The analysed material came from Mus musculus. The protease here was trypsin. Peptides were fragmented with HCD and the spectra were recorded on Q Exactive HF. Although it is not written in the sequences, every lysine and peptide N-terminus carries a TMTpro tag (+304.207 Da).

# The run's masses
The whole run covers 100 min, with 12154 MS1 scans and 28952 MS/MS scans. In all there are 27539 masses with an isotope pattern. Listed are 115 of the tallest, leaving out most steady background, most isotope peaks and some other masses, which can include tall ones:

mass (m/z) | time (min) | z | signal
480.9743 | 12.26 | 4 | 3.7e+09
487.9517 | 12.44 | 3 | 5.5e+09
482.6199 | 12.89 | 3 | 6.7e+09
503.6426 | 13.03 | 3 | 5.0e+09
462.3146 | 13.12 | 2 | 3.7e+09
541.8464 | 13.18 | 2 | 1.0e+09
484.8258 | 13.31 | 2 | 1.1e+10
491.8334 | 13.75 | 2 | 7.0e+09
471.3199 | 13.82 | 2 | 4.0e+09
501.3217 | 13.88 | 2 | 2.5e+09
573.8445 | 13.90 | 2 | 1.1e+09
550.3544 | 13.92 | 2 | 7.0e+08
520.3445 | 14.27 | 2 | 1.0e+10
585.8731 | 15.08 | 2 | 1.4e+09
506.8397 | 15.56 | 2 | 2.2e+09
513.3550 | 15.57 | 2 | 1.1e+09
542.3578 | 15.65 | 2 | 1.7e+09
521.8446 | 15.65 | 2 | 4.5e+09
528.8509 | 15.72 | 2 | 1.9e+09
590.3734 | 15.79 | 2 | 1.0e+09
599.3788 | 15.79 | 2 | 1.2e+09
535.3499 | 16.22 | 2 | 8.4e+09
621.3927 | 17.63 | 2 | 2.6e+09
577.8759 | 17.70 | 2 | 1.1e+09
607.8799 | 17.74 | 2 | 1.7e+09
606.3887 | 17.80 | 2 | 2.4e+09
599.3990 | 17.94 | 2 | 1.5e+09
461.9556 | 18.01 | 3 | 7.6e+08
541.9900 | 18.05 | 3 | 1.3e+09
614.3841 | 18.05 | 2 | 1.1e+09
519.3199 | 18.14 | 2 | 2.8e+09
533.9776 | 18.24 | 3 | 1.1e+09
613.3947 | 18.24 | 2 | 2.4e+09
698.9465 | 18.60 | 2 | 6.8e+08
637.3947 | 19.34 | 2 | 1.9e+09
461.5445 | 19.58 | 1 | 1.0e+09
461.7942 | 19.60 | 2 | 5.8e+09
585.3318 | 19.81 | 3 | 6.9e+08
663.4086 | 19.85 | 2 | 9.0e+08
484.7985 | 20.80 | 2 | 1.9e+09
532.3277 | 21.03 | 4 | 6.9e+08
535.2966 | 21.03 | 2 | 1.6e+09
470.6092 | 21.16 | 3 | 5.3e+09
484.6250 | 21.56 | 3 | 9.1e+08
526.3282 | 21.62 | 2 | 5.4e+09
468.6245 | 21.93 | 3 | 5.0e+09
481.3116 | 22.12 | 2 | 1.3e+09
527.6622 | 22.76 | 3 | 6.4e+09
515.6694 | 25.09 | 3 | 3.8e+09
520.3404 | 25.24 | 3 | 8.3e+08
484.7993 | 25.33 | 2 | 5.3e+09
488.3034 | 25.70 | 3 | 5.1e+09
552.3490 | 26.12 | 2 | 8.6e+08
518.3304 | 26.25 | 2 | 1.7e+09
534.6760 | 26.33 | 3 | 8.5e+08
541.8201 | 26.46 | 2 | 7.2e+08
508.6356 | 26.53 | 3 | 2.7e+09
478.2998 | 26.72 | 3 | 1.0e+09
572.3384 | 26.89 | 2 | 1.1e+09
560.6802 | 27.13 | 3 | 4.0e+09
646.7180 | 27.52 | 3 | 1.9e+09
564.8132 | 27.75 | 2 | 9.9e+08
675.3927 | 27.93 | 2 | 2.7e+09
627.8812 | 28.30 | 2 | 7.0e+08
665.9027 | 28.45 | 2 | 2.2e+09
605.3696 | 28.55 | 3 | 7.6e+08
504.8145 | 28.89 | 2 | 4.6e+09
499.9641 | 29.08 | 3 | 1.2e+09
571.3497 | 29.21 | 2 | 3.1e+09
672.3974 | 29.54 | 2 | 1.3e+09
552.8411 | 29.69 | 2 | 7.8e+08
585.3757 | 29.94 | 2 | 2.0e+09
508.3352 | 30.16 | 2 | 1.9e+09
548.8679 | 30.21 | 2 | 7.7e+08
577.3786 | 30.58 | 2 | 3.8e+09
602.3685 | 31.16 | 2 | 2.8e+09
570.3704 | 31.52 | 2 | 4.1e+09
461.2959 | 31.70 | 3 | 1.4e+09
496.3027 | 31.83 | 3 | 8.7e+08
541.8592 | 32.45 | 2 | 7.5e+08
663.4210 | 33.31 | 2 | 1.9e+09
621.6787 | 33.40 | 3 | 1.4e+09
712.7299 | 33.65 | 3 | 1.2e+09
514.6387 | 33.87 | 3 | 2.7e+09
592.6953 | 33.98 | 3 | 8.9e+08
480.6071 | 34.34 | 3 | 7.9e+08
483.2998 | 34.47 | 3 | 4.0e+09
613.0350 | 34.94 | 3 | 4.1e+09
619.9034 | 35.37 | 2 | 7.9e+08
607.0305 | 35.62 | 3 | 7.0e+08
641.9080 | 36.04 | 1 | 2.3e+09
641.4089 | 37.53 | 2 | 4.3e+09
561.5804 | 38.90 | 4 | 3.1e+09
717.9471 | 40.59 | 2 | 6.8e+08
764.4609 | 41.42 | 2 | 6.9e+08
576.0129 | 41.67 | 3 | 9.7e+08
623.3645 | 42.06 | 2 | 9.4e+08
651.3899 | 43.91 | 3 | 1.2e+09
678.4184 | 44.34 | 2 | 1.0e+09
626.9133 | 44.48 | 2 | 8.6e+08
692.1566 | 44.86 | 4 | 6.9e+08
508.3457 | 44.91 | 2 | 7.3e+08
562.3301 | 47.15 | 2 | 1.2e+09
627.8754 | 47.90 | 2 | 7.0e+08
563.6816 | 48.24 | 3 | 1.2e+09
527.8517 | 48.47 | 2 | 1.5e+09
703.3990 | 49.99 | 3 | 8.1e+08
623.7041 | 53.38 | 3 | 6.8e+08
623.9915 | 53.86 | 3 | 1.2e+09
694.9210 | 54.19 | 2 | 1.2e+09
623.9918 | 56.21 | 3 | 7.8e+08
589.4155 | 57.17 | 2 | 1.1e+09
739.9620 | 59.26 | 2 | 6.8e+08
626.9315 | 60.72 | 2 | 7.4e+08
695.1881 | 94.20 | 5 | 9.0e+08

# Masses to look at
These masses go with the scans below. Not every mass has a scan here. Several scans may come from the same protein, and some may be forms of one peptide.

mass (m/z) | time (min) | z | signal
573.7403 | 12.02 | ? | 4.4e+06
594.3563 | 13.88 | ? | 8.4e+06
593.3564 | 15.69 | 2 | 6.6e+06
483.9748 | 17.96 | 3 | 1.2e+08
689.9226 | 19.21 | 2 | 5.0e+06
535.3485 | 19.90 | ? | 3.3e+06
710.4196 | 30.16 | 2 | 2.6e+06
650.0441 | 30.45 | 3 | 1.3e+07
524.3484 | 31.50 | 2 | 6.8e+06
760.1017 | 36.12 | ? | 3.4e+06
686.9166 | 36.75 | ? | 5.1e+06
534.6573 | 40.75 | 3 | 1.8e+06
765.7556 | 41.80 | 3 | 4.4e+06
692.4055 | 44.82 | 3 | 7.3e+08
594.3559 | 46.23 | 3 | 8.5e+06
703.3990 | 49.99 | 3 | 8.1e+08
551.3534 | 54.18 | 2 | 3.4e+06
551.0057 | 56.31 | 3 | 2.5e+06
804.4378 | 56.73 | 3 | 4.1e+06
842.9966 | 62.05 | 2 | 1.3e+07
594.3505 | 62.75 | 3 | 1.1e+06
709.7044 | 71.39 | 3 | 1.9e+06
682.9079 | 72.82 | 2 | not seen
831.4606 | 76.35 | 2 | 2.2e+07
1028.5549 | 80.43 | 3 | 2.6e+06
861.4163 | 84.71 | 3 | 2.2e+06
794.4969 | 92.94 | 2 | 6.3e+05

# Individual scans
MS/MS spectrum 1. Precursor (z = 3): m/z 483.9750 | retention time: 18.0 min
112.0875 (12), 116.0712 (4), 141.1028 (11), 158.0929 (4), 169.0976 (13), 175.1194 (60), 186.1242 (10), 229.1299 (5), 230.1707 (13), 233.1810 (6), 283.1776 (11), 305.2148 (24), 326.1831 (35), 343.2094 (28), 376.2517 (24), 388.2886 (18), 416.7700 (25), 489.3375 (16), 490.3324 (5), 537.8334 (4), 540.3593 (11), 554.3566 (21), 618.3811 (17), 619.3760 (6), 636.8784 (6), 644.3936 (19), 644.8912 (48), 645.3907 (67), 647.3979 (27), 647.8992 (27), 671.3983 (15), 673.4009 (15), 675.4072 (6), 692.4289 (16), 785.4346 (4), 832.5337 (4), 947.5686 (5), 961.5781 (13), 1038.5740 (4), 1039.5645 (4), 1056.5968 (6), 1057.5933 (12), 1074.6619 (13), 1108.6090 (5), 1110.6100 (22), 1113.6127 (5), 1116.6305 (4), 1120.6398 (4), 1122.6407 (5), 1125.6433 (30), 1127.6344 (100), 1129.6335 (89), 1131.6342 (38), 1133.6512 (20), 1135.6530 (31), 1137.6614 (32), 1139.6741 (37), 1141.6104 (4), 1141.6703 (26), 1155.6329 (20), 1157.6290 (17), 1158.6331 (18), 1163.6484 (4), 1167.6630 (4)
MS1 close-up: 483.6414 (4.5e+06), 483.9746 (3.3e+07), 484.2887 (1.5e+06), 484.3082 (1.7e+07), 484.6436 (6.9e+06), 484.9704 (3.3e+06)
Interpreted peaks: 175.1194: y1, 343.2094: y3, 832.5337: y5, 416.7700: y5++, 961.5781: y6, 1074.6619: y7, 537.8334: y7++, 376.2517: b1, 489.3375: b2, 618.3811: b3, 675.4072: b4, 554.3566: b5++, 158.0929: y1-NH3, 229.1299: y2-NH3, 326.1831: y3-NH3, 619.3760: internal-EGK, 112.0875: R-NH3 immonium, 305.2148: tag ion
ID: AIEGKPAR, probability 0.99
From: Coiled-coil domain-containing protein 141 (Ccdc141, E9Q8Q6)

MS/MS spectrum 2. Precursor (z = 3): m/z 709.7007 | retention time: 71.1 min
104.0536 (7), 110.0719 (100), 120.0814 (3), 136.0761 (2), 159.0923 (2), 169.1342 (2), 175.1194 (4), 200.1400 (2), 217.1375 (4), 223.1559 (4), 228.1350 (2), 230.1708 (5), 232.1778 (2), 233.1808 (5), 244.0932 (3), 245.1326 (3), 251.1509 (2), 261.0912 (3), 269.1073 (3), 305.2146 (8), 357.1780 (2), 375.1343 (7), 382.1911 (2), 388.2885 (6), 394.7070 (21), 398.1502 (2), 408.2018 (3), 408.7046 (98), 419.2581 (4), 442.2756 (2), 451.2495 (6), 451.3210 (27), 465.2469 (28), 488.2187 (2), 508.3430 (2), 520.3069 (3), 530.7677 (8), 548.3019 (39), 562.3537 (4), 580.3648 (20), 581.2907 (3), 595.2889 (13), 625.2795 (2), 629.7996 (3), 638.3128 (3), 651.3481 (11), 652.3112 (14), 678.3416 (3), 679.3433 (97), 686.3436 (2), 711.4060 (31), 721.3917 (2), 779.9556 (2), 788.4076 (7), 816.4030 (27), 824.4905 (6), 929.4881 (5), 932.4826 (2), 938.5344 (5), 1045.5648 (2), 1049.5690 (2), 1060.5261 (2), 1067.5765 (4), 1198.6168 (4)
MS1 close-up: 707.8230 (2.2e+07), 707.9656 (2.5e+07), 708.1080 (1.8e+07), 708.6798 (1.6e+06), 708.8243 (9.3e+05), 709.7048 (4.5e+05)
Interpreted peaks: 451.3210: y1, 580.3648: y2, 711.4060: y3, 824.4905: y4, 938.5344: y5, 1067.5765: y6, 1198.6168: y7, 419.2581: b1, 548.3019: b2, 679.3433: b3, 816.4030: b4, 408.7046: b4++, 929.4881: b5, 465.2469: b5++, 1060.5261: b6, 530.7677: b6++, 595.2889: b7++, 652.3112: b8++, 562.3537: y2-H2O, 1049.5690: y6-H2O, 520.3069: a2, 651.3481: a3, 788.4076: a4, 200.1400: internal-NI-CO, 217.1375: internal-IM-CO, 223.1559: internal-HI-CO, 228.1350: internal-NI, 244.0932: internal-EN, 245.1326: internal-IM, 251.1509: internal-HI, 261.0912: internal-EM, 269.1073: internal-MH, 357.1780: internal-ENI, 375.1343: internal-MEN, 382.1911: internal-MHI, 398.1502: internal-EMH, 488.2187: internal-IMEN, 104.0536: M immonium, 110.0719: H immonium, 305.2146: tag ion
ID: NEMHIMENIMEK, probability 0.90
From: Coiled-coil domain-containing protein 141 (Ccdc141, E9Q8Q6)

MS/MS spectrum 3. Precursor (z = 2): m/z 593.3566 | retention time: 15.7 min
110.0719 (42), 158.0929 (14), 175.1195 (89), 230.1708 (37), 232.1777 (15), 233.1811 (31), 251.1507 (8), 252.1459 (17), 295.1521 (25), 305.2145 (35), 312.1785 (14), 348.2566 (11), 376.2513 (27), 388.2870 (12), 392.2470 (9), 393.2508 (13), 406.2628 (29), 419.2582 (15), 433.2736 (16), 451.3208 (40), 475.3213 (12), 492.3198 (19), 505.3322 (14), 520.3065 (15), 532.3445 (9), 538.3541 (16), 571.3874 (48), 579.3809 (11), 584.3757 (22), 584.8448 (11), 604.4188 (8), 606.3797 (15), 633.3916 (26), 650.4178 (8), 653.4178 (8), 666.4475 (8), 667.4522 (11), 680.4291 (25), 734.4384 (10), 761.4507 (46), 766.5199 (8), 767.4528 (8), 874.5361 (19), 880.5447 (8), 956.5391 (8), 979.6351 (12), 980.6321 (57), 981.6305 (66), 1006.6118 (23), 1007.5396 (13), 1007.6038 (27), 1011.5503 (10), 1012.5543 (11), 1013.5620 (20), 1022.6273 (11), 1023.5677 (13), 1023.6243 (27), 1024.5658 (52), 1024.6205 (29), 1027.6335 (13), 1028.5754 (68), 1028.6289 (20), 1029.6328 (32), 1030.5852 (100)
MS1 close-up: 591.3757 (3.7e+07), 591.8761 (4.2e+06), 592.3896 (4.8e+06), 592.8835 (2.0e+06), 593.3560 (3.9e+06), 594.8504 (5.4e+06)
Interpreted peaks: 175.1195: y1, 312.1785: y2, 767.4528: y6, 419.2582: b1, 520.3065: b2, 633.3916: b3, 761.4507: b4, 874.5361: b5, 158.0929: y1-NH3, 295.1521: y2-NH3, 584.8448: p-NH3++, 110.0719: H immonium, 305.2145: tag ion
ID: NTLQLHR, probability 0.99
From: Large ribosomal subunit protein eL15 (Rpl15, Q9CZM2)

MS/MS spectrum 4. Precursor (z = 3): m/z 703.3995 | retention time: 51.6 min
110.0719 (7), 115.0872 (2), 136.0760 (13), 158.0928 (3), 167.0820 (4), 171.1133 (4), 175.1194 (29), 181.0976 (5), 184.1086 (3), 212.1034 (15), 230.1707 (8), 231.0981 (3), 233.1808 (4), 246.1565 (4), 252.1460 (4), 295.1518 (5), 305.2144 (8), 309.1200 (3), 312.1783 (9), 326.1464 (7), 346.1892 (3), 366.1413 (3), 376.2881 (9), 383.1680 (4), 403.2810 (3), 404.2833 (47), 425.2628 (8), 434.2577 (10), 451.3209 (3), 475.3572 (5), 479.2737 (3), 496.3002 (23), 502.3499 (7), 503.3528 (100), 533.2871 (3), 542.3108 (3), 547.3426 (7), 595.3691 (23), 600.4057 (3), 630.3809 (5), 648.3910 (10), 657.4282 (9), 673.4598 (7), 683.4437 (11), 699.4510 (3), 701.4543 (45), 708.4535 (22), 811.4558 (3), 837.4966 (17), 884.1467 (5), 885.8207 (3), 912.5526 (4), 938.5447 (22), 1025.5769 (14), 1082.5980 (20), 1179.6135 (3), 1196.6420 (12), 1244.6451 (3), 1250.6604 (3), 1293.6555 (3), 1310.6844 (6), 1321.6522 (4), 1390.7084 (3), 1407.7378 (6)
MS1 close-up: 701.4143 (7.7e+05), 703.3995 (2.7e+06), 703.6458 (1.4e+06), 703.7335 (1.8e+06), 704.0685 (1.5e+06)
Interpreted peaks: 175.1194: y1, 312.1783: y2, 425.2628: y3, 496.3002: y4, 595.3691: y5, 708.4535: y6, 837.4966: y7, 938.5447: y8, 1025.5769: y9, 1082.5980: y10, 1196.6420: y11, 1310.6844: y12, 1407.7378: y13, 404.2833: b1, 503.3528: b2, 600.4057: b3, 701.4543: b4, 912.5526: b6, 158.0928: y1-NH3, 295.1518: y2-NH3, 479.2737: y4-NH3, 533.2871: y10-NH3++, 1179.6135: y11-NH3, 1293.6555: y12-NH3, 1390.7084: y13-NH3, 683.4437: b4-H2O, 376.2881: a1, 475.3572: a2, 673.4598: a4, 171.1133: internal-VA, 184.1086: internal-PN-CO, 212.1034: internal-PN, 231.0981: internal-TE, 326.1464: internal-PNN, 383.1680: internal-PNNG, 110.0719: H immonium, 305.2144: tag ion
ID: VVPTPNNGSTELVALHR, probability 0.99
From: Endoplasmic reticulum transmembrane helix translocase (Atp13a1, Q9EPE9)

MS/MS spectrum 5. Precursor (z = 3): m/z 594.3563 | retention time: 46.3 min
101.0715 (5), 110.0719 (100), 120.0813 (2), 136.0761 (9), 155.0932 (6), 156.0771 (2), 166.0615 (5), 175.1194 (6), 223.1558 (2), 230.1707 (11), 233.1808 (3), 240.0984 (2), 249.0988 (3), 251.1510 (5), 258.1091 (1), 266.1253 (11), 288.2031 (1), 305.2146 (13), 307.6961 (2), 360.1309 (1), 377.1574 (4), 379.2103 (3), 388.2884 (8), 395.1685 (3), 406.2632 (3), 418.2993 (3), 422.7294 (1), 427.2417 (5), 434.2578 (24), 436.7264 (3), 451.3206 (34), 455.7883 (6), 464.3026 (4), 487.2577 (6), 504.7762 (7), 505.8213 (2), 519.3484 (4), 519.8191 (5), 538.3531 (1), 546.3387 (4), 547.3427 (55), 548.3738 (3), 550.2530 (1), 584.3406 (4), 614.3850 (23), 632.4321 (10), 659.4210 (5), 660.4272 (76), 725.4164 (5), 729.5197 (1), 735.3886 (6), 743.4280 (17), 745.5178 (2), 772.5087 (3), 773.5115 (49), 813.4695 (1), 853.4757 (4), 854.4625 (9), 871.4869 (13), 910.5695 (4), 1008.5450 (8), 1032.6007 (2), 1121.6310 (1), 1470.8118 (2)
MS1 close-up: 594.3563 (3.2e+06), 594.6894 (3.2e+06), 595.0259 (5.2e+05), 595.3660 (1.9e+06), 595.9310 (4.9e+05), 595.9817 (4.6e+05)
Interpreted peaks: 451.3206: y1, 614.3850: y2, 307.6961: y2++, 743.4280: y3, 871.4869: y4, 1008.5450: y5, 504.7762: y5++, 1121.6310: y6, 434.2578: b1, 547.3427: b2, 660.4272: b3, 773.5115: b4, 910.5695: b5, 455.7883: b5++, 519.8191: b6++, 584.3406: b7++, 725.4164: y3-H2O, 853.4757: y4-H2O, 854.4625: y4-NH3, 427.2417: y4-H2O++, 406.2632: a1, 519.3484: a2, 632.4321: a3, 745.5178: a4, 223.1558: internal-IH-CO, 240.0984: internal-QE-H2O, 251.1510: internal-IH, 258.1091: internal-QE, 266.1253: internal-HQ, 377.1574: internal-HQE-H2O, 379.2103: internal-IHQ, 395.1685: internal-HQE, 101.0715: Q immonium, 110.0719: H immonium, 136.0761: Y immonium, 305.2146: tag ion
ID: ELIIHQEYK, probability 0.99
From: Plasma kallikrein (Klkb1, P26262)

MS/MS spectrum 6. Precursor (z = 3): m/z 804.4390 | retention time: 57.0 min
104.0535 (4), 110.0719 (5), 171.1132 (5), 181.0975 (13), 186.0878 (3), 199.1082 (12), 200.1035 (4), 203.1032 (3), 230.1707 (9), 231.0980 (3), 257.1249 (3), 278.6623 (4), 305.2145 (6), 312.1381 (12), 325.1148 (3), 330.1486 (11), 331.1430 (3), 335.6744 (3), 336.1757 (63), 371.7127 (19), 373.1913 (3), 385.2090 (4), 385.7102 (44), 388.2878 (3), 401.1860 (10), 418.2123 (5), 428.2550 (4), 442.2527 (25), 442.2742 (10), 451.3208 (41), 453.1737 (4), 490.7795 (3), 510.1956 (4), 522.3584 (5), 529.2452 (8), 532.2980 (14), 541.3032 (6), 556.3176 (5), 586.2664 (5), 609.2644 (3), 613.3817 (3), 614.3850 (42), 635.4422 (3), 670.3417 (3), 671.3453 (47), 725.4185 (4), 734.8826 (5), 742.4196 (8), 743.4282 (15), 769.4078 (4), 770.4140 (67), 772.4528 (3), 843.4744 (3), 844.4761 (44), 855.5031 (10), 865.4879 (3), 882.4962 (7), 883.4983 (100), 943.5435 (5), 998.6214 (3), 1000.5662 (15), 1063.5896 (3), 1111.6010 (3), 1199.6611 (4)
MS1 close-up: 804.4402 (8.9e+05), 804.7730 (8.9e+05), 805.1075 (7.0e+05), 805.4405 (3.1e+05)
Interpreted peaks: 451.3208: y1, 614.3850: y2, 743.4282: y3, 844.4761: y4, 943.5435: y5, 1000.5662: y6, 1199.6611: y8, 442.2742: b1, 556.3176: b2, 278.6623: b2++, 671.3453: b3, 336.1757: b3++, 770.4140: b4, 385.7102: b4++, 883.4983: b5, 442.2527: b5++, 490.7795: b6++, 541.3032: b7++, 734.8826: b11++, 725.4185: y3-H2O, 1111.6010: y7-NH3, 865.4879: b5-H2O, 1063.5896: b7-H2O, 532.2980: b7-H2O++, 742.4196: a4, 855.5031: a5, 171.1132: internal-PT-CO, 181.0975: internal-PT-H2O, 186.0878: internal-QG, 199.1082: internal-PT, 200.1035: internal-AQ, 203.1032: internal-TE-CO, 231.0980: internal-TE, 257.1249: internal-AQG, 312.1381: internal-PTM-H2O, 330.1486: internal-PTM, 331.1430: internal-MAQ, 401.1860: internal-PTMA, 529.2452: internal-PTMAQ, 586.2664: internal-PTMAQG, 104.0535: M immonium, 110.0719: H immonium, 305.2145: tag ion
ID: HNDVIPTMAQGVTEYK, probability 0.99
From: [Pyruvate dehydrogenase (acetyl-transferring)] kinase isozyme 1, mitochondrial (Pdk1, Q8BFP9)

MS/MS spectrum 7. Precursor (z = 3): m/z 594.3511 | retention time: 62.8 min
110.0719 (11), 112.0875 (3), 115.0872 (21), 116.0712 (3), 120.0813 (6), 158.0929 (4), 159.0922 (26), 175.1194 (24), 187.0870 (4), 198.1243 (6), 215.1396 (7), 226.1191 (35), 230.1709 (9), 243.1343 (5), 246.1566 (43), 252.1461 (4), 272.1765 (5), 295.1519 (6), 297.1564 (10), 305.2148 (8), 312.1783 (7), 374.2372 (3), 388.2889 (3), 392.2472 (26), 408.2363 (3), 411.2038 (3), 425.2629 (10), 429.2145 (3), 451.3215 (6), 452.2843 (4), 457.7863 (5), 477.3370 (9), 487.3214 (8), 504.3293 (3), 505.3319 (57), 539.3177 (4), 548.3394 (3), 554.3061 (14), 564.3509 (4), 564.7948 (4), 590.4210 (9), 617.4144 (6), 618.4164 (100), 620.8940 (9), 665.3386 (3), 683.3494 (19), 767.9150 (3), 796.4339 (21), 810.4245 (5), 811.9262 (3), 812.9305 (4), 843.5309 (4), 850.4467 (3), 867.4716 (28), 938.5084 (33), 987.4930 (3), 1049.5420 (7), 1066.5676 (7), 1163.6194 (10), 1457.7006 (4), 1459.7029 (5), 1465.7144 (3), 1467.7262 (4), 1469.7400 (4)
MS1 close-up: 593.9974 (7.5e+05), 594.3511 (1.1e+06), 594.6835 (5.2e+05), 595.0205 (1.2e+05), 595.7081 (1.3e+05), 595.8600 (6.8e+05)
Interpreted peaks: 175.1194: y1, 312.1783: y2, 425.2629: y3, 554.3061: y4, 683.3494: y5, 796.4339: y6, 867.4716: y7, 938.5084: y8, 1066.5676: y9, 1163.6194: y10, 392.2472: b1, 505.3319: b2, 618.4164: b3, 843.5309: b5, 158.0929: y1-NH3, 295.1519: y2-NH3, 408.2363: y3-NH3, 665.3386: y5-H2O, 850.4467: y7-NH3, 1049.5420: y9-NH3, 487.3214: b2-H2O, 477.3370: a2, 590.4210: a3, 198.1243: internal-PQ-CO, 215.1396: internal-LE-CO, 226.1191: internal-PQ, 243.1343: internal-LE, 297.1564: internal-PQA, 110.0719: H immonium, 112.0875: R-NH3 immonium, 305.2148: tag ion
ID: SILPQAALEEIHR, probability 0.99
From: Short-chain dehydrogenase/reductase 3 (Dhrs3, O88876)

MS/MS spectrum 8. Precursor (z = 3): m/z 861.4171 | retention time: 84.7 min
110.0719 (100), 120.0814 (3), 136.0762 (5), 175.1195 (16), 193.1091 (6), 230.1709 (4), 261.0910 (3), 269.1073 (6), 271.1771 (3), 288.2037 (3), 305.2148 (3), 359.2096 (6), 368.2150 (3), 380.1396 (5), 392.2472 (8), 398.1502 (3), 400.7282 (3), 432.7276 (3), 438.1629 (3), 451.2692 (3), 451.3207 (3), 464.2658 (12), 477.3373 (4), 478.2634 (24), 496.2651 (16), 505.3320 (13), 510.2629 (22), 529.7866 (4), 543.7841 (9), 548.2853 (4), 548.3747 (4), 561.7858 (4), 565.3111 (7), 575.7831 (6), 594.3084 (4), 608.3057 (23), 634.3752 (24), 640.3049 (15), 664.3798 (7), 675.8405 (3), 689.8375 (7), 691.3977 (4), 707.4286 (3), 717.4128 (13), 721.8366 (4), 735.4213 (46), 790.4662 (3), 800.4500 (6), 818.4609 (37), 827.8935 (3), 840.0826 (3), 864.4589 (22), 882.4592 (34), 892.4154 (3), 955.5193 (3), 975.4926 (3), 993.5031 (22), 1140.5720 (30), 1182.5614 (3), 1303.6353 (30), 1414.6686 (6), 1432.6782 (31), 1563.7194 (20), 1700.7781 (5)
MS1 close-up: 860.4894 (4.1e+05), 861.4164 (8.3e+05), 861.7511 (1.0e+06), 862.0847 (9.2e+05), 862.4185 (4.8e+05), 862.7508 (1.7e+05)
Interpreted peaks: 175.1195: y1, 288.2037: y2, 451.2692: y3, 565.3111: y4, 664.3798: y5, 368.2150: y6++, 864.4589: y7, 993.5031: y8, 1140.5720: y9, 1303.6353: y10, 1432.6782: y11, 1563.7194: y12, 1700.7781: y13, 392.2472: b1, 505.3320: b2, 634.3752: b3, 735.4213: b4, 882.4592: b5, 510.2629: b6++, 575.7831: b7++, 640.3049: b8++, 721.8366: b9++, 271.1771: y2-NH3, 548.2853: y4-NH3, 975.4926: y8-H2O, 561.7858: y9-H2O++, 1414.6686: y11-H2O, 717.4128: b4-H2O, 818.4609: b5-CH4SO, 955.5193: b6-CH4SO, 477.3373: a2, 707.4286: a4, 840.0826: p-CH4SO+++, 261.0910: internal-ME, 269.1073: internal-HM, 380.1396: internal-HME-H2O, 398.1502: internal-HME, 110.0719: H immonium, 120.0814: F immonium, 136.0762: Y immonium, 305.2148: tag ion
ID: SIETM(ox)HMEYFEEAVNYLR, probability 0.99
From: Acyl-coenzyme A thioesterase 2, mitochondrial (Acot2, Q9QYR9)

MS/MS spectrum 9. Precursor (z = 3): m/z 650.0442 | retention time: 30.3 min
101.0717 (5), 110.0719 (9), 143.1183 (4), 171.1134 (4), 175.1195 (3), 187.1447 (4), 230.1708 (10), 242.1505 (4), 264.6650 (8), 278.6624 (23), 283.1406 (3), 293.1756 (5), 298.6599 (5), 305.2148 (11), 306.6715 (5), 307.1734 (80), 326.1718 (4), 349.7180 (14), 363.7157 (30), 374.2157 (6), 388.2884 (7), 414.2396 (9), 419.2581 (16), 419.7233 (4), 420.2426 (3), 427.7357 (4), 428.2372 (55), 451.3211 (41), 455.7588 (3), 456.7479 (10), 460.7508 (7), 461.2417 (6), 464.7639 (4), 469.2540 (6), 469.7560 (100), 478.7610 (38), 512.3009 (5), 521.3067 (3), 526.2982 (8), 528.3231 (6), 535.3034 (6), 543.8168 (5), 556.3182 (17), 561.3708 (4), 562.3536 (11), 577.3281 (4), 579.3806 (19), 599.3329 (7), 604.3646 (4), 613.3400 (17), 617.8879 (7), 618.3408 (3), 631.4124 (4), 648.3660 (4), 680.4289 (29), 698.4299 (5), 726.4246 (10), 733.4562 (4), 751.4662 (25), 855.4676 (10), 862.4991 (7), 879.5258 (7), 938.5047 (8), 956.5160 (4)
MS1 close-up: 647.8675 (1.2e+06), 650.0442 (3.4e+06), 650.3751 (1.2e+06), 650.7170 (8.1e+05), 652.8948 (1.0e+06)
Interpreted peaks: 451.3211: y1, 579.3806: y2, 680.4289: y3, 751.4662: y4, 879.5258: y5, 419.2581: b1, 556.3182: b2, 278.6624: b2++, 613.3400: b3, 307.1734: b3++, 726.4246: b4, 363.7157: b4++, 855.4676: b5, 428.2372: b5++, 956.5160: b6, 478.7610: b6++, 535.3034: b7++, 599.3329: b8++, 561.3708: y2-H2O, 562.3536: y2-NH3, 733.4562: y4-H2O, 862.4991: y5-NH3, 298.6599: b3-NH3++, 419.7233: b5-NH3++, 938.5047: b6-H2O, 469.7560: b6-H2O++, 526.2982: b7-H2O++, 528.3231: a2, 698.4299: a4, 143.1183: internal-GL-CO, 171.1134: internal-GL, 242.1505: internal-LQ, 414.2396: internal-TLQA, 101.0717: Q immonium, 110.0719: H immonium, 305.2148: tag ion
ID: NHGLETLQATQK, probability 0.99
From: Serum amyloid A-4 protein (Saa4, P31532)

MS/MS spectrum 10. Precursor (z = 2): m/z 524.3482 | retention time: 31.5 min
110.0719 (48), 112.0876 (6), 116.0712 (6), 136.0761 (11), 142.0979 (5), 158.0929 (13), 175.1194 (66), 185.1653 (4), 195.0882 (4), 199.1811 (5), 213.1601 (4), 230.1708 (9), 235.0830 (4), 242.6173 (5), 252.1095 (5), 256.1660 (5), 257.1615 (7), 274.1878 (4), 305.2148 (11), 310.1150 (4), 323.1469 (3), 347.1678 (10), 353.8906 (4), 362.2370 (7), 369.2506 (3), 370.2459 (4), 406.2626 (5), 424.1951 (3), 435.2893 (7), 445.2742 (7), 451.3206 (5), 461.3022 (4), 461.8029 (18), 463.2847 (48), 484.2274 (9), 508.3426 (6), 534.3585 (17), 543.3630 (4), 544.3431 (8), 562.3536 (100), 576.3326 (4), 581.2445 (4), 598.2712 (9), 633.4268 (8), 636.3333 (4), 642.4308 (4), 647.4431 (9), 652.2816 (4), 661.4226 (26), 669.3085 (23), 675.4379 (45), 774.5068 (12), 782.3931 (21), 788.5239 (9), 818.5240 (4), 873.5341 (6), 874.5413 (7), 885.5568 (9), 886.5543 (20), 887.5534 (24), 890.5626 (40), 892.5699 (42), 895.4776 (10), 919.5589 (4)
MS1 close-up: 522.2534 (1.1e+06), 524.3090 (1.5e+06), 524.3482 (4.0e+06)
Interpreted peaks: 175.1194: y1, 274.1878: y2, 543.3630: y5, 642.4308: y6, 406.2626: b1, 562.3536: b3, 661.4226: b4, 774.5068: b5, 158.0929: y1-NH3, 257.1615: y2-NH3, 370.2459: y3-NH3, 544.3431: b3-H2O, 534.3585: a3, 633.4268: a4, 256.1660: internal-VGV, 369.2506: internal-VGVI, 112.0876: R-NH3 immonium, 305.2148: tag ion
ID: TVGVIVR, probability 0.99
From: Transcription elongation factor SPT5 (Supt5h, O55201)
Probable co-eluting peptide: GTVIIIANHGDR (3+, m/z 523.97): 347.1678: y3, 463.2847: b2, 484.2274: y4, 598.2712: y5, 669.3085: y6, 675.4379: b4, 782.3931: y7, 788.5239: b5, 895.4776: y8

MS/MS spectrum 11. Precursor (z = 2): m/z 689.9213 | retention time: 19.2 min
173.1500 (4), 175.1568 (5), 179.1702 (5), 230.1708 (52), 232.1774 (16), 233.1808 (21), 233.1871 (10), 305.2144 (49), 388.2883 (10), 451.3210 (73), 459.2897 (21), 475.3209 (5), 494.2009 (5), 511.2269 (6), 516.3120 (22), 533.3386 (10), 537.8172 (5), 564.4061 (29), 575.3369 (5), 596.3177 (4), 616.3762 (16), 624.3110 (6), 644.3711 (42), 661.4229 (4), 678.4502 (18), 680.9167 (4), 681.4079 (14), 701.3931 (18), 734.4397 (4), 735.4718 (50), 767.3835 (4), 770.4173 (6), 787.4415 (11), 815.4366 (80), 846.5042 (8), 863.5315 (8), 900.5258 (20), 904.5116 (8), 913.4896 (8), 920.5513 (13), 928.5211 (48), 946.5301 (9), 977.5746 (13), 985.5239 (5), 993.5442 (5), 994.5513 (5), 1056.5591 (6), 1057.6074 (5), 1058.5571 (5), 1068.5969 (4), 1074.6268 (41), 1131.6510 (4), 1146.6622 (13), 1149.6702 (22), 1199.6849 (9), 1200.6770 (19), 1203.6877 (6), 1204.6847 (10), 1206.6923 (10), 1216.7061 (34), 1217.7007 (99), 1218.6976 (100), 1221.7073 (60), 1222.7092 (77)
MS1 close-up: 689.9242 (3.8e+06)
Interpreted peaks: 451.3210: y1, 564.4061: y2, 678.4502: y3, 735.4718: y4, 863.5315: y5, 920.5513: y6, 977.5746: y7, 459.2897: b2, 516.3120: b3, 644.3711: b4, 701.3931: b5, 815.4366: b6, 928.5211: b7, 661.4229: y3-NH3, 846.5042: y5-NH3, 616.3762: a4, 787.4415: a6, 900.5258: a7, 680.9167: p-H2O++, 681.4079: p-NH3++, 305.2144: tag ion
ID: PGGQGNIK, probability 0.90

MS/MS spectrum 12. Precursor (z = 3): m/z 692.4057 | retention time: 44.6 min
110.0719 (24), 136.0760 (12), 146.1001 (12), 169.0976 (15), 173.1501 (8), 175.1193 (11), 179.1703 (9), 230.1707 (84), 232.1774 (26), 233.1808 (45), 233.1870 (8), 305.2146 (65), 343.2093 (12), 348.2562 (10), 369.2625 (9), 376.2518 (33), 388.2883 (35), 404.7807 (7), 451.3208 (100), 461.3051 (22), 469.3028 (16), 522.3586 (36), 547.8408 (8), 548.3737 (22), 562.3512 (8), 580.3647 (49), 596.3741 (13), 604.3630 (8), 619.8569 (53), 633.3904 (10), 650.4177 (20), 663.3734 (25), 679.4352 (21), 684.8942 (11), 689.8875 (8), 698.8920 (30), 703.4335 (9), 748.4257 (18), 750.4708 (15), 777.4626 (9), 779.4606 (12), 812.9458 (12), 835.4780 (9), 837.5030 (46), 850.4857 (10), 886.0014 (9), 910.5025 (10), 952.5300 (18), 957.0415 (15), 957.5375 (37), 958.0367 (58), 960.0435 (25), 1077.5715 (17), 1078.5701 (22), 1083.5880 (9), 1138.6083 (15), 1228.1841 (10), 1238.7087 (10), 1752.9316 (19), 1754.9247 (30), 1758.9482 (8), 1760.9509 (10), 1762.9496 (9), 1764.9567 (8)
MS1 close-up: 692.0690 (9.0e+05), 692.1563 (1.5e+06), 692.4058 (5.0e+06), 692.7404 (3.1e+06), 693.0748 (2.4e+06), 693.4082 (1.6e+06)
Interpreted peaks: 451.3208: y1, 580.3647: y2, 679.4352: y3, 750.4708: y4, 837.5030: y5, 952.5300: y6, 1138.6083: y7, 850.4857: y9++, 376.2518: b1, 404.7807: b2++, 469.3028: b3++, 1238.7087: b5, 619.8569: b5++, 663.3734: b6++, 698.8920: b7++, 748.4257: b8++, 812.9458: b9++, 562.3512: y2-H2O, 689.8875: b7-H2O++, 348.2562: a1, 305.2146: tag ion
ID: AKEWDSAVEK, probability 0.99
From: Coiled-coil domain-containing protein 141 (Ccdc141, E9Q8Q6)

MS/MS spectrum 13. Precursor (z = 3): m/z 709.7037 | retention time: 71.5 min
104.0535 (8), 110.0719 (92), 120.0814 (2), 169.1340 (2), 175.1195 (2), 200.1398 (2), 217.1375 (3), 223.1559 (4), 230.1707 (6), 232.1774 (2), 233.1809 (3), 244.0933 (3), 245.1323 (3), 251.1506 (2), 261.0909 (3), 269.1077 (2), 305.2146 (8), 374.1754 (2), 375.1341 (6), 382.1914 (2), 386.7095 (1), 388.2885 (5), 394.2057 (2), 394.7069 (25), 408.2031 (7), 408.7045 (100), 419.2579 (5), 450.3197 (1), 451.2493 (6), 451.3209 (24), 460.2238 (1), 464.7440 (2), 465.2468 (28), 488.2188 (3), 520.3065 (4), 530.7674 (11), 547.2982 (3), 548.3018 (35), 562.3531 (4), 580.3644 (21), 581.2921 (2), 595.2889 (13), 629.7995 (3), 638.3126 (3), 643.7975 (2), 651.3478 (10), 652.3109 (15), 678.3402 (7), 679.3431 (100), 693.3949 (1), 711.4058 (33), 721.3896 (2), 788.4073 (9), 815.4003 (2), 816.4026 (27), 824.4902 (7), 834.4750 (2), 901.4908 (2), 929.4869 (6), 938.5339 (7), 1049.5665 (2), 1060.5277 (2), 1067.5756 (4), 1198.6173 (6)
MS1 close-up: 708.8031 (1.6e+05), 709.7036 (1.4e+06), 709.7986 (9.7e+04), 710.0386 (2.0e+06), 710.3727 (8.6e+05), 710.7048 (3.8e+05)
Same precursor as scan 2 and at about the same time. Shared peaks include scan 2's b8++, y1, y2, y3, y4, y5, y6 and y7.
Interpreted peaks: 451.3209: y1, 580.3644: y2, 711.4058: y3, 824.4902: y4, 938.5339: y5, 1067.5756: y6, 1198.6173: y7, 419.2579: b1, 548.3018: b2, 679.3431: b3, 816.4026: b4, 408.7045: b4++, 929.4869: b5, 465.2468: b5++, 1060.5277: b6, 530.7674: b6++, 595.2889: b7++, 652.3109: b8++, 562.3531: y2-H2O, 693.3949: y3-H2O, 1049.5665: y6-H2O, 643.7975: b8-NH3++, 520.3065: a2, 651.3478: a3, 788.4073: a4, 901.4908: a5, 217.1375: internal-IM-CO, 223.1559: internal-HI-CO, 244.0933: internal-EN, 245.1323: internal-IM, 251.1506: internal-HI, 261.0909: internal-EM, 269.1077: internal-MH, 374.1754: internal-IME, 375.1341: internal-MEN, 382.1914: internal-MHI, 488.2188: internal-IMEN, 104.0535: M immonium, 110.0719: H immonium, 305.2146: tag ion
ID: NEMHIMENIMEK, probability 0.99
From: Coiled-coil domain-containing protein 141 (Ccdc141, E9Q8Q6)

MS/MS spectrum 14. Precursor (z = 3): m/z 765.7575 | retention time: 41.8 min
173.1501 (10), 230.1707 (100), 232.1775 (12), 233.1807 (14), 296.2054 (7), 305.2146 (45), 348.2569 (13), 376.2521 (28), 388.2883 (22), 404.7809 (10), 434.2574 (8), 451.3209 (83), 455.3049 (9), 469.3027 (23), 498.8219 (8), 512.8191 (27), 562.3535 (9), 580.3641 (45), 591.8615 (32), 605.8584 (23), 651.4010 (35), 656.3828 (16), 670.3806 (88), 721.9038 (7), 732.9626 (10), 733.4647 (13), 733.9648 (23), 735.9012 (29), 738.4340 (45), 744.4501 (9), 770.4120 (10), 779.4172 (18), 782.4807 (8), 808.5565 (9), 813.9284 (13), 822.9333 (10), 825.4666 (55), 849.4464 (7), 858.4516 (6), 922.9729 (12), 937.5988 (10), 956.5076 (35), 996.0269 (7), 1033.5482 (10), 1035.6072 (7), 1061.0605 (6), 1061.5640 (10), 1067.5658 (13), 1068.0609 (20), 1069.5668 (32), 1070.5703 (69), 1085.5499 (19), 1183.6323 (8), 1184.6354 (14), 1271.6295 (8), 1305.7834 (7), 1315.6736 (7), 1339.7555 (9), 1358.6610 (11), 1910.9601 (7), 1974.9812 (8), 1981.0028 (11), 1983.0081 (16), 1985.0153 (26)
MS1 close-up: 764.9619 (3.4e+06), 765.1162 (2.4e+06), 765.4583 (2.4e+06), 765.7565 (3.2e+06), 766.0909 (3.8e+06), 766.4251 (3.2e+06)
Interpreted peaks: 451.3209: y1, 580.3641: y2, 651.4010: y3, 738.4340: y4, 825.4666: y5, 956.5076: y6, 1085.5499: y7, 1271.6295: y8, 1358.6610: y9, 376.2521: b1, 808.5565: b2, 404.7809: b2++, 937.5988: b3, 469.3027: b3++, 512.8191: b4++, 605.8584: b5++, 1339.7555: b6, 670.3806: b6++, 735.9012: b7++, 779.4172: b8++, 822.9333: b9++, 858.4516: b10++, 922.9729: b11++, 562.3535: y2-H2O, 770.4120: b8-H2O++, 813.9284: b9-H2O++, 849.4464: b10-H2O++, 348.2569: a1, 305.2146: tag ion
ID: AKESWEMSSAEK, probability 0.99
From: Peptidyl-prolyl cis-trans isomerase FKBP4 (Fkbp4, P30416)

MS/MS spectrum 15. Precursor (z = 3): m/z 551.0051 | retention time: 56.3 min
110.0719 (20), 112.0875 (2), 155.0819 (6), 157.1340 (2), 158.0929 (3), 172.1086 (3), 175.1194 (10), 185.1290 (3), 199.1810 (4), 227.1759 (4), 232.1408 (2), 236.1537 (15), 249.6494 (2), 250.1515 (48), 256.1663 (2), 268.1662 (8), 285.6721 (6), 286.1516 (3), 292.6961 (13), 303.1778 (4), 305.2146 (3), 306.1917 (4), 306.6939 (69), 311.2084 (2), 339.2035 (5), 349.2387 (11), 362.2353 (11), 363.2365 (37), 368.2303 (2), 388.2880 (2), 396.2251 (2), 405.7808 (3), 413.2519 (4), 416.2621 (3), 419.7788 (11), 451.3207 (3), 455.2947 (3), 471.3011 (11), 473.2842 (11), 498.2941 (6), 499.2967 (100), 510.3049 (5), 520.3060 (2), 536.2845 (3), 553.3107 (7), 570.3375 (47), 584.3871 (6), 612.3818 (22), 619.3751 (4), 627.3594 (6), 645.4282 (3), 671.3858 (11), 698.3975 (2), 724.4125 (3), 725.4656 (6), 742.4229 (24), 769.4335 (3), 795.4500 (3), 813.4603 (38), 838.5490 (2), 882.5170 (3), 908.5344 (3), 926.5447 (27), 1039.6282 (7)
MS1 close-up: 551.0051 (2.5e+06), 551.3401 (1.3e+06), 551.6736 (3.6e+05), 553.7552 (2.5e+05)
Interpreted peaks: 175.1194: y1, 232.1408: y2, 303.1778: y3, 416.2621: y4, 473.2842: y5, 570.3375: y6, 285.6721: y6++, 671.3858: y7, 742.4229: y8, 813.4603: y9, 926.5447: y10, 1039.6282: y11, 362.2353: b1, 499.2967: b2, 250.1515: b2++, 612.3818: b3, 306.6939: b3++, 725.4656: b4, 363.2365: b4++, 838.5490: b5, 419.7788: b5++, 455.2947: b6++, 158.0929: y1-NH3, 286.1516: y3-NH3, 553.3107: y6-NH3, 724.4125: y8-H2O, 795.4500: y9-H2O, 908.5344: y10-H2O, 471.3011: a2, 584.3871: a3, 155.0819: internal-PG, 157.1340: internal-LA-CO, 185.1290: internal-LA, 199.1810: internal-LL-CO, 227.1759: internal-LL, 256.1663: internal-LAA, 268.1662: internal-PGL, 339.2035: internal-PGLA, 396.2251: internal-PGLAG, 110.0719: H immonium, 112.0875: R-NH3 immonium, 305.2146: tag ion
ID: GHLLLAATPGLAGR, probability 0.99
From: Tapasin (Tapbp, Q9R233)

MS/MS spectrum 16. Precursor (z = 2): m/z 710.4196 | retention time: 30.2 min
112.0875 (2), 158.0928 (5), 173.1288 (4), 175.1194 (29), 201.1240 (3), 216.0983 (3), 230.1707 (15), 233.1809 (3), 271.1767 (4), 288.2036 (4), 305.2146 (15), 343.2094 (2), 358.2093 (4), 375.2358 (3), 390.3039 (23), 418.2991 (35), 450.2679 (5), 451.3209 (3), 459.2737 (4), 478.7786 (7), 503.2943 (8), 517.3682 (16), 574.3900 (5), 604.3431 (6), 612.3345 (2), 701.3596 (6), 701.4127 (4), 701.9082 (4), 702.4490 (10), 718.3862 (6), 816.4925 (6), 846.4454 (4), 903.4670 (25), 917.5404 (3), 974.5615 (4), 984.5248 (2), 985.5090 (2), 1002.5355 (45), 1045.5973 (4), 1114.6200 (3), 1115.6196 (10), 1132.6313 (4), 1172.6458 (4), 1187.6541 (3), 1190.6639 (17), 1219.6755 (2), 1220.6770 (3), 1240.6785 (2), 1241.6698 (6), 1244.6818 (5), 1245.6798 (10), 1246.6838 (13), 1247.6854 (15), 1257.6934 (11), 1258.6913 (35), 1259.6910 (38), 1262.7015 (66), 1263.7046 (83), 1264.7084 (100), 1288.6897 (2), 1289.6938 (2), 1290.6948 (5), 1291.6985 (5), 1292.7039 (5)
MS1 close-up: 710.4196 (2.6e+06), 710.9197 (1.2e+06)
Interpreted peaks: 175.1194: y1, 288.2036: y2, 375.2358: y3, 503.2943: y5, 604.3431: y6, 718.3862: y7, 846.4454: y8, 903.4670: y9, 1002.5355: y10, 418.2991: b1, 517.3682: b2, 574.3900: b3, 702.4490: b4, 816.4925: b5, 917.5404: b6, 974.5615: b7, 1045.5973: b8, 1132.6313: b9, 158.0928: y1-NH3, 271.1767: y2-NH3, 358.2093: y3-NH3, 701.3596: y7-NH3, 984.5248: y10-H2O, 985.5090: y10-NH3, 1114.6200: b9-H2O, 390.3039: a1, 701.4127: p-H2O++, 701.9082: p-NH3++, 216.0983: internal-GAS, 112.0875: R-NH3 immonium, 305.2146: tag ion
ID: IVGQNTGASLR, probability 0.99
From: Threonine synthase-like 1 (Thnsl1, Q8BH55)

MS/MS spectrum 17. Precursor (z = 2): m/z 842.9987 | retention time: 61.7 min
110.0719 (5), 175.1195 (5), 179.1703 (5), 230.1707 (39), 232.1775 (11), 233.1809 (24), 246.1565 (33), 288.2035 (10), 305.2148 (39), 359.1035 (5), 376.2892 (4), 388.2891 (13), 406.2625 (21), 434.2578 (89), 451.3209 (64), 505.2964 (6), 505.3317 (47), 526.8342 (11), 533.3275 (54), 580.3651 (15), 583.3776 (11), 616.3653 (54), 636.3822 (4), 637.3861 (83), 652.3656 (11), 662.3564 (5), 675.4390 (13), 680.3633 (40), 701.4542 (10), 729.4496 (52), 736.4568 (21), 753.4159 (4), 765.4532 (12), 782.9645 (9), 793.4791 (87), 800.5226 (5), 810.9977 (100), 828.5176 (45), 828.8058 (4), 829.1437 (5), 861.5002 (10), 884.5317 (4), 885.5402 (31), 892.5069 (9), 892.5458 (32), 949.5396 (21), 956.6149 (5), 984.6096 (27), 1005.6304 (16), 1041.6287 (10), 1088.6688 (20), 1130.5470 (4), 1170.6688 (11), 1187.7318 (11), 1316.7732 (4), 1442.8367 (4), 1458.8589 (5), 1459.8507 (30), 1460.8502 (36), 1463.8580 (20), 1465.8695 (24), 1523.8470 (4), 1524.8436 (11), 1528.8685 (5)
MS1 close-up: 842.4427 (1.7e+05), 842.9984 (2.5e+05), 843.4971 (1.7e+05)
Interpreted peaks: 451.3209: y1, 580.3651: y2, 637.3861: y3, 736.4568: y4, 793.4791: y5, 892.5458: y6, 1005.6304: y7, 434.2578: b1, 533.3275: b2, 680.3633: b3, 949.5396: b6, 1088.6688: y8-CH4SO, 1187.7318: y9-CH4SO, 616.3653: b3-CH4SO, 662.3564: b3-H2O, 729.4496: b4-CH4SO, 828.5176: b5-CH4SO, 885.5402: b6-CH4SO, 984.6096: b7-CH4SO, 1041.6287: b8-CH4SO, 1170.6688: b9-CH4SO, 406.2625: a1, 505.3317: a2, 652.3656: a3, 810.9977: p-CH4SO++, 305.2148: tag ion
ID: EVM(ox)IVGVGEK, probability 0.99
From: ATP synthase F(1) complex subunit gamma, mitochondrial (Atp5f1c, Q91VR2)

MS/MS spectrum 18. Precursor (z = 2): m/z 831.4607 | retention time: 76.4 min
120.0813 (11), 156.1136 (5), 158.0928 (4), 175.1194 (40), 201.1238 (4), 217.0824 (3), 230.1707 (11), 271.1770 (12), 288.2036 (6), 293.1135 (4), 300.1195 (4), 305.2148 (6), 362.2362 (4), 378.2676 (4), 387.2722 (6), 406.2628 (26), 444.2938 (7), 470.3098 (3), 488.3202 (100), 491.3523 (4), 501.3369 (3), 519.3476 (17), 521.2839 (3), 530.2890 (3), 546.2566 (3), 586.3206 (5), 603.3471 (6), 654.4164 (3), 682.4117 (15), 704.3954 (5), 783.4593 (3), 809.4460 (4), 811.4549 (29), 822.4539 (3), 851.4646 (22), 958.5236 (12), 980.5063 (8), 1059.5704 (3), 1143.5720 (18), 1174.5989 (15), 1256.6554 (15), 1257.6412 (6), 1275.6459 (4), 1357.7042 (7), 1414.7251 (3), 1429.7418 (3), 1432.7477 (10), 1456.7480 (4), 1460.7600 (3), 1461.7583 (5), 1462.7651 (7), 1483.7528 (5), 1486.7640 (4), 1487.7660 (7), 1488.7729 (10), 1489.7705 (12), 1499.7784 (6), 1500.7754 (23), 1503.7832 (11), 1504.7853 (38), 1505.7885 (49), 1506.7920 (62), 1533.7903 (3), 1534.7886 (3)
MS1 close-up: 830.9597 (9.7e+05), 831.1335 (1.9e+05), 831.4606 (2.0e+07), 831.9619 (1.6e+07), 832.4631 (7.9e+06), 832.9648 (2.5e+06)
Interpreted peaks: 175.1194: y1, 288.2036: y2, 387.2722: y3, 488.3202: y4, 603.3471: y5, 704.3954: y6, 851.4646: y7, 980.5063: y8, 1143.5720: y9, 1256.6554: y10, 406.2628: b1, 519.3476: b2, 682.4117: b3, 811.4549: b4, 958.5236: b5, 1059.5704: b6, 1174.5989: b7, 1275.6459: b8, 158.0928: y1-NH3, 271.1770: y2-NH3, 470.3098: y4-H2O, 586.3206: y5-NH3, 501.3369: b2-H2O, 1257.6412: b8-H2O, 378.2676: a1, 491.3523: a2, 654.4164: a3, 783.4593: a4, 822.4539: p-H2O++, 201.1238: internal-TV, 217.0824: internal-TD, 293.1135: internal-YE, 120.0813: F immonium, 305.2148: tag ion
ID: TIYEFTDTVIR, probability 0.99
From: [Pyruvate dehydrogenase (acetyl-transferring)] kinase isozyme 1, mitochondrial (Pdk1, Q8BFP9)

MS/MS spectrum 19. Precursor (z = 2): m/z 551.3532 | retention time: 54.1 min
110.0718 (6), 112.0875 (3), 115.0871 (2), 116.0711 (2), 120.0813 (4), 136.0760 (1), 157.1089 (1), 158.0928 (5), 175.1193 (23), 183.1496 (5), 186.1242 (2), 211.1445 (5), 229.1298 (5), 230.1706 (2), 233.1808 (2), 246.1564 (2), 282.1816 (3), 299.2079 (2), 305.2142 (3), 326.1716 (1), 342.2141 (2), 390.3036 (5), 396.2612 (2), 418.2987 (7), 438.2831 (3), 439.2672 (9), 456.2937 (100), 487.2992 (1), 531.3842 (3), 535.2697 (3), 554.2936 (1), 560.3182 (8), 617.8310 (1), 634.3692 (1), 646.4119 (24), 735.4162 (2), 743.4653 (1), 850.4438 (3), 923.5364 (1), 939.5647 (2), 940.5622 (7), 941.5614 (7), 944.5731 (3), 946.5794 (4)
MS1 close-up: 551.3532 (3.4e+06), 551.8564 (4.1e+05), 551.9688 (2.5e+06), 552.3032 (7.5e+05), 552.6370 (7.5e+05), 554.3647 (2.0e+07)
Interpreted peaks: 175.1193: y1, 246.1564: y2, 456.2937: y4, 418.2987: b1, 531.3842: b2, 646.4119: b3, 743.4653: b4, 157.1089: y1-H2O, 158.0928: y1-NH3, 229.1298: y2-NH3, 342.2141: y3-NH3, 438.2831: y4-H2O, 439.2672: y4-NH3, 554.2936: y5-NH3, 390.3036: a1, 183.1496: internal-PL-CO, 211.1445: internal-PL, 282.1816: internal-PLA, 326.1716: internal-IDP, 112.0875: R-NH3 immonium, 305.2142: tag ion
ID: IIDPLAR, probability 0.99
From: Inactive rhomboid protein 1 (Rhbdf1, Q6PIX5)

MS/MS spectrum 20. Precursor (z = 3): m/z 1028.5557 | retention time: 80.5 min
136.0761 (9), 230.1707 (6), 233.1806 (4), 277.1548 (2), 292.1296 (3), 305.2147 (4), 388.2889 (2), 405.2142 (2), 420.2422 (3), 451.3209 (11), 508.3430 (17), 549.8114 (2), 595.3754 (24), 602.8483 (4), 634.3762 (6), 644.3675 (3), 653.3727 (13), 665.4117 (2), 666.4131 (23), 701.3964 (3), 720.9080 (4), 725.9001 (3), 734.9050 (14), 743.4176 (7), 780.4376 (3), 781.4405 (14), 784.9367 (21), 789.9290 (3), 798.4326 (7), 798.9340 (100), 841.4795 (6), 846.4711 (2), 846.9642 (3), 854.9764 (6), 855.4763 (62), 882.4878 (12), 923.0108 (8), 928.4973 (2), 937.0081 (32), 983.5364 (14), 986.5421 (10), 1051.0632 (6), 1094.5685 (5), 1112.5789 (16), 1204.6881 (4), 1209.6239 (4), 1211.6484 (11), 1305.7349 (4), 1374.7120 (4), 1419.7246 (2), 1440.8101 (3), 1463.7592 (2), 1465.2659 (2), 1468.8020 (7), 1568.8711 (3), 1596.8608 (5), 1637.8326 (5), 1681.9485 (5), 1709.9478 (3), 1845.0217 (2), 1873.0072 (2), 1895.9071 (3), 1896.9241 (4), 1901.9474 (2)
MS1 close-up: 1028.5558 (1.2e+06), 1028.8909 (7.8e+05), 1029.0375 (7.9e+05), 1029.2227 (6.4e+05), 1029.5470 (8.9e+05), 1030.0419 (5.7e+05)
Interpreted peaks: 451.3209: y1, 508.3430: y2, 595.3754: y3, 666.4131: y4, 781.4405: y5, 882.4878: y6, 983.5364: y7, 1112.5789: y8, 1211.6484: y9, 1374.7120: y10, 634.3762: b3, 1204.6881: b8, 602.8483: b8++, 1305.7349: b9, 653.3727: b9++, 1468.8020: b10, 734.9050: b10++, 1596.8608: b11, 798.9340: b11++, 1709.9478: b12, 855.4763: b12++, 1873.0072: b13, 937.0081: b13++, 986.5421: b14++, 1051.0632: b15++, 1209.6239: b18++, 1094.5685: y8-H2O, 644.3675: b9-H2O++, 725.9001: b10-H2O++, 789.9290: b11-H2O++, 846.4711: b12-H2O++, 846.9642: b12-NH3++, 928.4973: b13-NH3++, 1440.8101: a10, 1568.8711: a11, 1681.9485: a12, 1845.0217: a13, 277.1548: internal-LY, 292.1296: internal-YQ, 405.2142: internal-YQL, 136.0761: Y immonium, 305.2147: tag ion
ID: TLDRETIATYQLYVETTDASGK, probability 0.99
From: Cadherin-13 (Cdh13, Q9WTR5)

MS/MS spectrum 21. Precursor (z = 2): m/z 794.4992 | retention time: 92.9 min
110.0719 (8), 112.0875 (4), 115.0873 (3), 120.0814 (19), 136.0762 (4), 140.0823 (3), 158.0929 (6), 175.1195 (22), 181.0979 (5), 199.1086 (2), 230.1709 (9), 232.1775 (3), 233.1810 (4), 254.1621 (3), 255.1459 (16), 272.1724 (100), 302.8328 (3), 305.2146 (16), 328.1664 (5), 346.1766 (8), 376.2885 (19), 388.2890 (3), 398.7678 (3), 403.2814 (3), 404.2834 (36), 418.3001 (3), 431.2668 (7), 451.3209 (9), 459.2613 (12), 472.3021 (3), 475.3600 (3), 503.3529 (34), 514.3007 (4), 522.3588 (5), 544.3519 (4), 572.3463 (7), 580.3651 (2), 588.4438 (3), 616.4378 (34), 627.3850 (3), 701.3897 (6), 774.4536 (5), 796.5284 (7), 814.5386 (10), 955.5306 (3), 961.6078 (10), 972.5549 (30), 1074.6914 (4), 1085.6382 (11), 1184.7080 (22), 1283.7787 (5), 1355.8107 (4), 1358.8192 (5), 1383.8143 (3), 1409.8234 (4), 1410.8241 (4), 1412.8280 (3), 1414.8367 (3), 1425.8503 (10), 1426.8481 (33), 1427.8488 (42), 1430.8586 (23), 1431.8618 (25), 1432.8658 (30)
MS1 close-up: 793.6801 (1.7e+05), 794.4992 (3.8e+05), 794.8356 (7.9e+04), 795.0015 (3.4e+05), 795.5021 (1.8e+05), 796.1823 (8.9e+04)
Interpreted peaks: 175.1195: y1, 272.1724: y2, 514.3007: y4, 627.3850: y5, 774.4536: y6, 972.5549: y8, 1085.6382: y9, 1184.7080: y10, 404.2834: b1, 503.3529: b2, 616.4378: b3, 814.5386: b5, 961.6078: b6, 1074.6914: b7, 158.0929: y1-NH3, 254.1621: y2-H2O, 255.1459: y2-NH3, 955.5306: y8-NH3, 796.5284: b5-H2O, 376.2885: a1, 475.3600: a2, 588.4438: a3, 181.0979: internal-PT-H2O, 199.1086: internal-PT, 328.1664: internal-PTF-H2O, 346.1766: internal-PTF, 459.2613: internal-LPTF, 572.3463: internal-PTFIL, 701.3897: internal-PTFILE, 112.0875: R-NH3 immonium, 120.0814: F immonium, 305.2146: tag ion
ID: VVLPTFILEPR, probability 0.99
From: Oxysterol-binding protein-related protein 8 (Osbpl8, B9EJ86)

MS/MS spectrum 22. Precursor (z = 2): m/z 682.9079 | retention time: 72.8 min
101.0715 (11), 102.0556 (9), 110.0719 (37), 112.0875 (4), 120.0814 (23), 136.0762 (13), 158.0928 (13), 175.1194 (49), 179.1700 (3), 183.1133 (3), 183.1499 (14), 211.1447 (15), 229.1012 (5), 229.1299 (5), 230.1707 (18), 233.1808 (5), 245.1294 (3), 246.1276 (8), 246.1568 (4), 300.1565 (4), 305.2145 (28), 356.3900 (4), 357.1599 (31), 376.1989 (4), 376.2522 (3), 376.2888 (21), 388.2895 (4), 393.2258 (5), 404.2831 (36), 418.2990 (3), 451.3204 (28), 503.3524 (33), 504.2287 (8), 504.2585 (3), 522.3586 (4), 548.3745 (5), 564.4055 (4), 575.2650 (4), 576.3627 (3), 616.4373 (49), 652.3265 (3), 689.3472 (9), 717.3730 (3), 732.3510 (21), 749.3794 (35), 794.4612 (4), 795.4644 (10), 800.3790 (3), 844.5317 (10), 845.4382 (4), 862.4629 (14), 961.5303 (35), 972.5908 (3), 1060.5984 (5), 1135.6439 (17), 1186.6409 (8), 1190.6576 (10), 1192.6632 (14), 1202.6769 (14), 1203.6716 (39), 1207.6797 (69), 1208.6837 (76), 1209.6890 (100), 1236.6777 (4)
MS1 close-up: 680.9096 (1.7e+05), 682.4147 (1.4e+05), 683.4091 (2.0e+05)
Interpreted peaks: 175.1194: y1, 246.1568: y2, 393.2258: y3, 652.3265: y5, 749.3794: y6, 862.4629: y7, 961.5303: y8, 404.2831: b1, 503.3524: b2, 616.4373: b3, 844.5317: b5, 972.5908: b6, 158.0928: y1-NH3, 229.1299: y2-NH3, 376.1989: y3-NH3, 504.2585: y4-NH3, 732.3510: y6-NH3, 845.4382: y7-NH3, 376.2888: a1, 357.1599: internal-PMQ, 504.2287: internal-PMQF, 575.2650: internal-PMQFA, 101.0715: Q immonium, 112.0875: R-NH3 immonium, 120.0814: F immonium, 305.2145: tag ion
ID: VVLPMQFAR, probability 0.99
From: Trafficking protein particle complex subunit 10 (Trappc10, Q3TLI0)

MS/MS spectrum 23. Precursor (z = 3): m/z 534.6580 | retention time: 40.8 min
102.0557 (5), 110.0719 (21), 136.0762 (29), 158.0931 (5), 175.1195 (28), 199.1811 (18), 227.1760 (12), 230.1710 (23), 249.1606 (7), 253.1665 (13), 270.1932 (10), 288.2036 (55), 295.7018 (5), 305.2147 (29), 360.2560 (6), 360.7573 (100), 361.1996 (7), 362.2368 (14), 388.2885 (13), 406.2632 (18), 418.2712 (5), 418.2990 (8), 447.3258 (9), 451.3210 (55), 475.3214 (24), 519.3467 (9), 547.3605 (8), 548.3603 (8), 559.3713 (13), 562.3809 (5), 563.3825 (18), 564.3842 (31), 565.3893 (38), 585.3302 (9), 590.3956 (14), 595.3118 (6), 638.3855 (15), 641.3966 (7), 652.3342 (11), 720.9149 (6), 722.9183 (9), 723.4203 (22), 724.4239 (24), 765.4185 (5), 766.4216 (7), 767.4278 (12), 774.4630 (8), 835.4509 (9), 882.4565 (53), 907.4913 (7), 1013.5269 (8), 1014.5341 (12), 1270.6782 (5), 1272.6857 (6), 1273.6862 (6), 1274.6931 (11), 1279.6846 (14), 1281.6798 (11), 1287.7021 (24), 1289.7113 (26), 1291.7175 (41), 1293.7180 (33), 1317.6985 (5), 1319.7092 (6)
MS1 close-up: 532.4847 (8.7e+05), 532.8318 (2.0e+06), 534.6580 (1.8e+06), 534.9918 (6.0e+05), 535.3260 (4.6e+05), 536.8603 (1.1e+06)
Interpreted peaks: 451.3210: y1, 360.7573: y3++, 418.2712: y4++, 362.2368: b1, 475.3214: b2, 638.3855: b3, 767.4278: b4, 882.4565: b5, 590.3956: y2-NH3, 295.7018: y2-NH3++, 447.3258: a2, 102.0557: E immonium, 136.0762: Y immonium, 305.2147: tag ion
ID: GLYEDIRK, probability 0.99
From: All trans-polyprenyl-diphosphate synthase PDSS1 (Pdss1, Q33DR2)

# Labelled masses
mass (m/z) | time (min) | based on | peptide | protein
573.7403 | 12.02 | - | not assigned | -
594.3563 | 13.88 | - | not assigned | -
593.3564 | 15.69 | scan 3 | NTLQLHR | Rpl15
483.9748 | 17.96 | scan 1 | AIEGKPAR | Ccdc141
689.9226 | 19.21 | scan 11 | PGGQGNIK | -
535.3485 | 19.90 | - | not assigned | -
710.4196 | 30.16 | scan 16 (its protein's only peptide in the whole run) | IVGQNTGASLR | Thnsl1 (rests on one peptide)
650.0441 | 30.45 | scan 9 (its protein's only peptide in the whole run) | NHGLETLQATQK | Saa4 (rests on one peptide)
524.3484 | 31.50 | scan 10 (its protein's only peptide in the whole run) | TVGVIVR | Supt5h (rests on one peptide)
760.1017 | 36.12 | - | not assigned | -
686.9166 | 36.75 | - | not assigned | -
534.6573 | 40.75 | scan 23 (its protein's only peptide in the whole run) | GLYEDIRK | Pdss1 (rests on one peptide)
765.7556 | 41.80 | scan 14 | AKESWEMSSAEK | Fkbp4
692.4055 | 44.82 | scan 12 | AKEWDSAVEK | Ccdc141
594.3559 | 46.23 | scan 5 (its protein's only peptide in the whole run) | ELIIHQEYK | Klkb1 (rests on one peptide)
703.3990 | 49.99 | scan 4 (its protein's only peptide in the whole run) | VVPTPNNGSTELVALHR | Atp13a1 (rests on one peptide)
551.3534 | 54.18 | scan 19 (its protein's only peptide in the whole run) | IIDPLAR | Rhbdf1 (rests on one peptide)
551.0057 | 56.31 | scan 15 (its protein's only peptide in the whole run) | GHLLLAATPGLAGR | Tapbp (rests on one peptide)
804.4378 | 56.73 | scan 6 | HNDVIPTMAQGVTEYK | Pdk1
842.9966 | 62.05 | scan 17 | EVM(ox)IVGVGEK | Atp5f1c
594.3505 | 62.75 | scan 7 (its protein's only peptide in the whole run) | SILPQAALEEIHR | Dhrs3 (rests on one peptide)
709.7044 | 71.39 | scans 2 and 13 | NEMHIMENIMEK | Ccdc141
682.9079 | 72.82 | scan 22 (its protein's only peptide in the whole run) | VVLPMQFAR | Trappc10 (rests on one peptide)
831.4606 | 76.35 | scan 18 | TIYEFTDTVIR | Pdk1
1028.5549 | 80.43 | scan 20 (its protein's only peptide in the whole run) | TLDRETIATYQLYVETTDASGK | Cdh13 (rests on one peptide)
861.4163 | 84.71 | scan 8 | SIETM(ox)HMEYFEEAVNYLR | Acot2
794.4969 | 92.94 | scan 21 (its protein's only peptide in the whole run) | VVLPTFILEPR | Osbpl8 (rests on one peptide)

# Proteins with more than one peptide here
- Scans 1, 2, 12 and 13: 3 peptides of Coiled-coil domain-containing protein 141 (Ccdc141, E9Q8Q6). These scans cover residues 298-307, 644-655 and 674-681 of its 1531 residues.
- Scans 6 and 18: 2 peptides of [Pyruvate dehydrogenase (acetyl-transferring)] kinase isozyme 1, mitochondrial (Pdk1, Q8BFP9). These scans cover residues 134-144 and 149-164 of its 434 residues.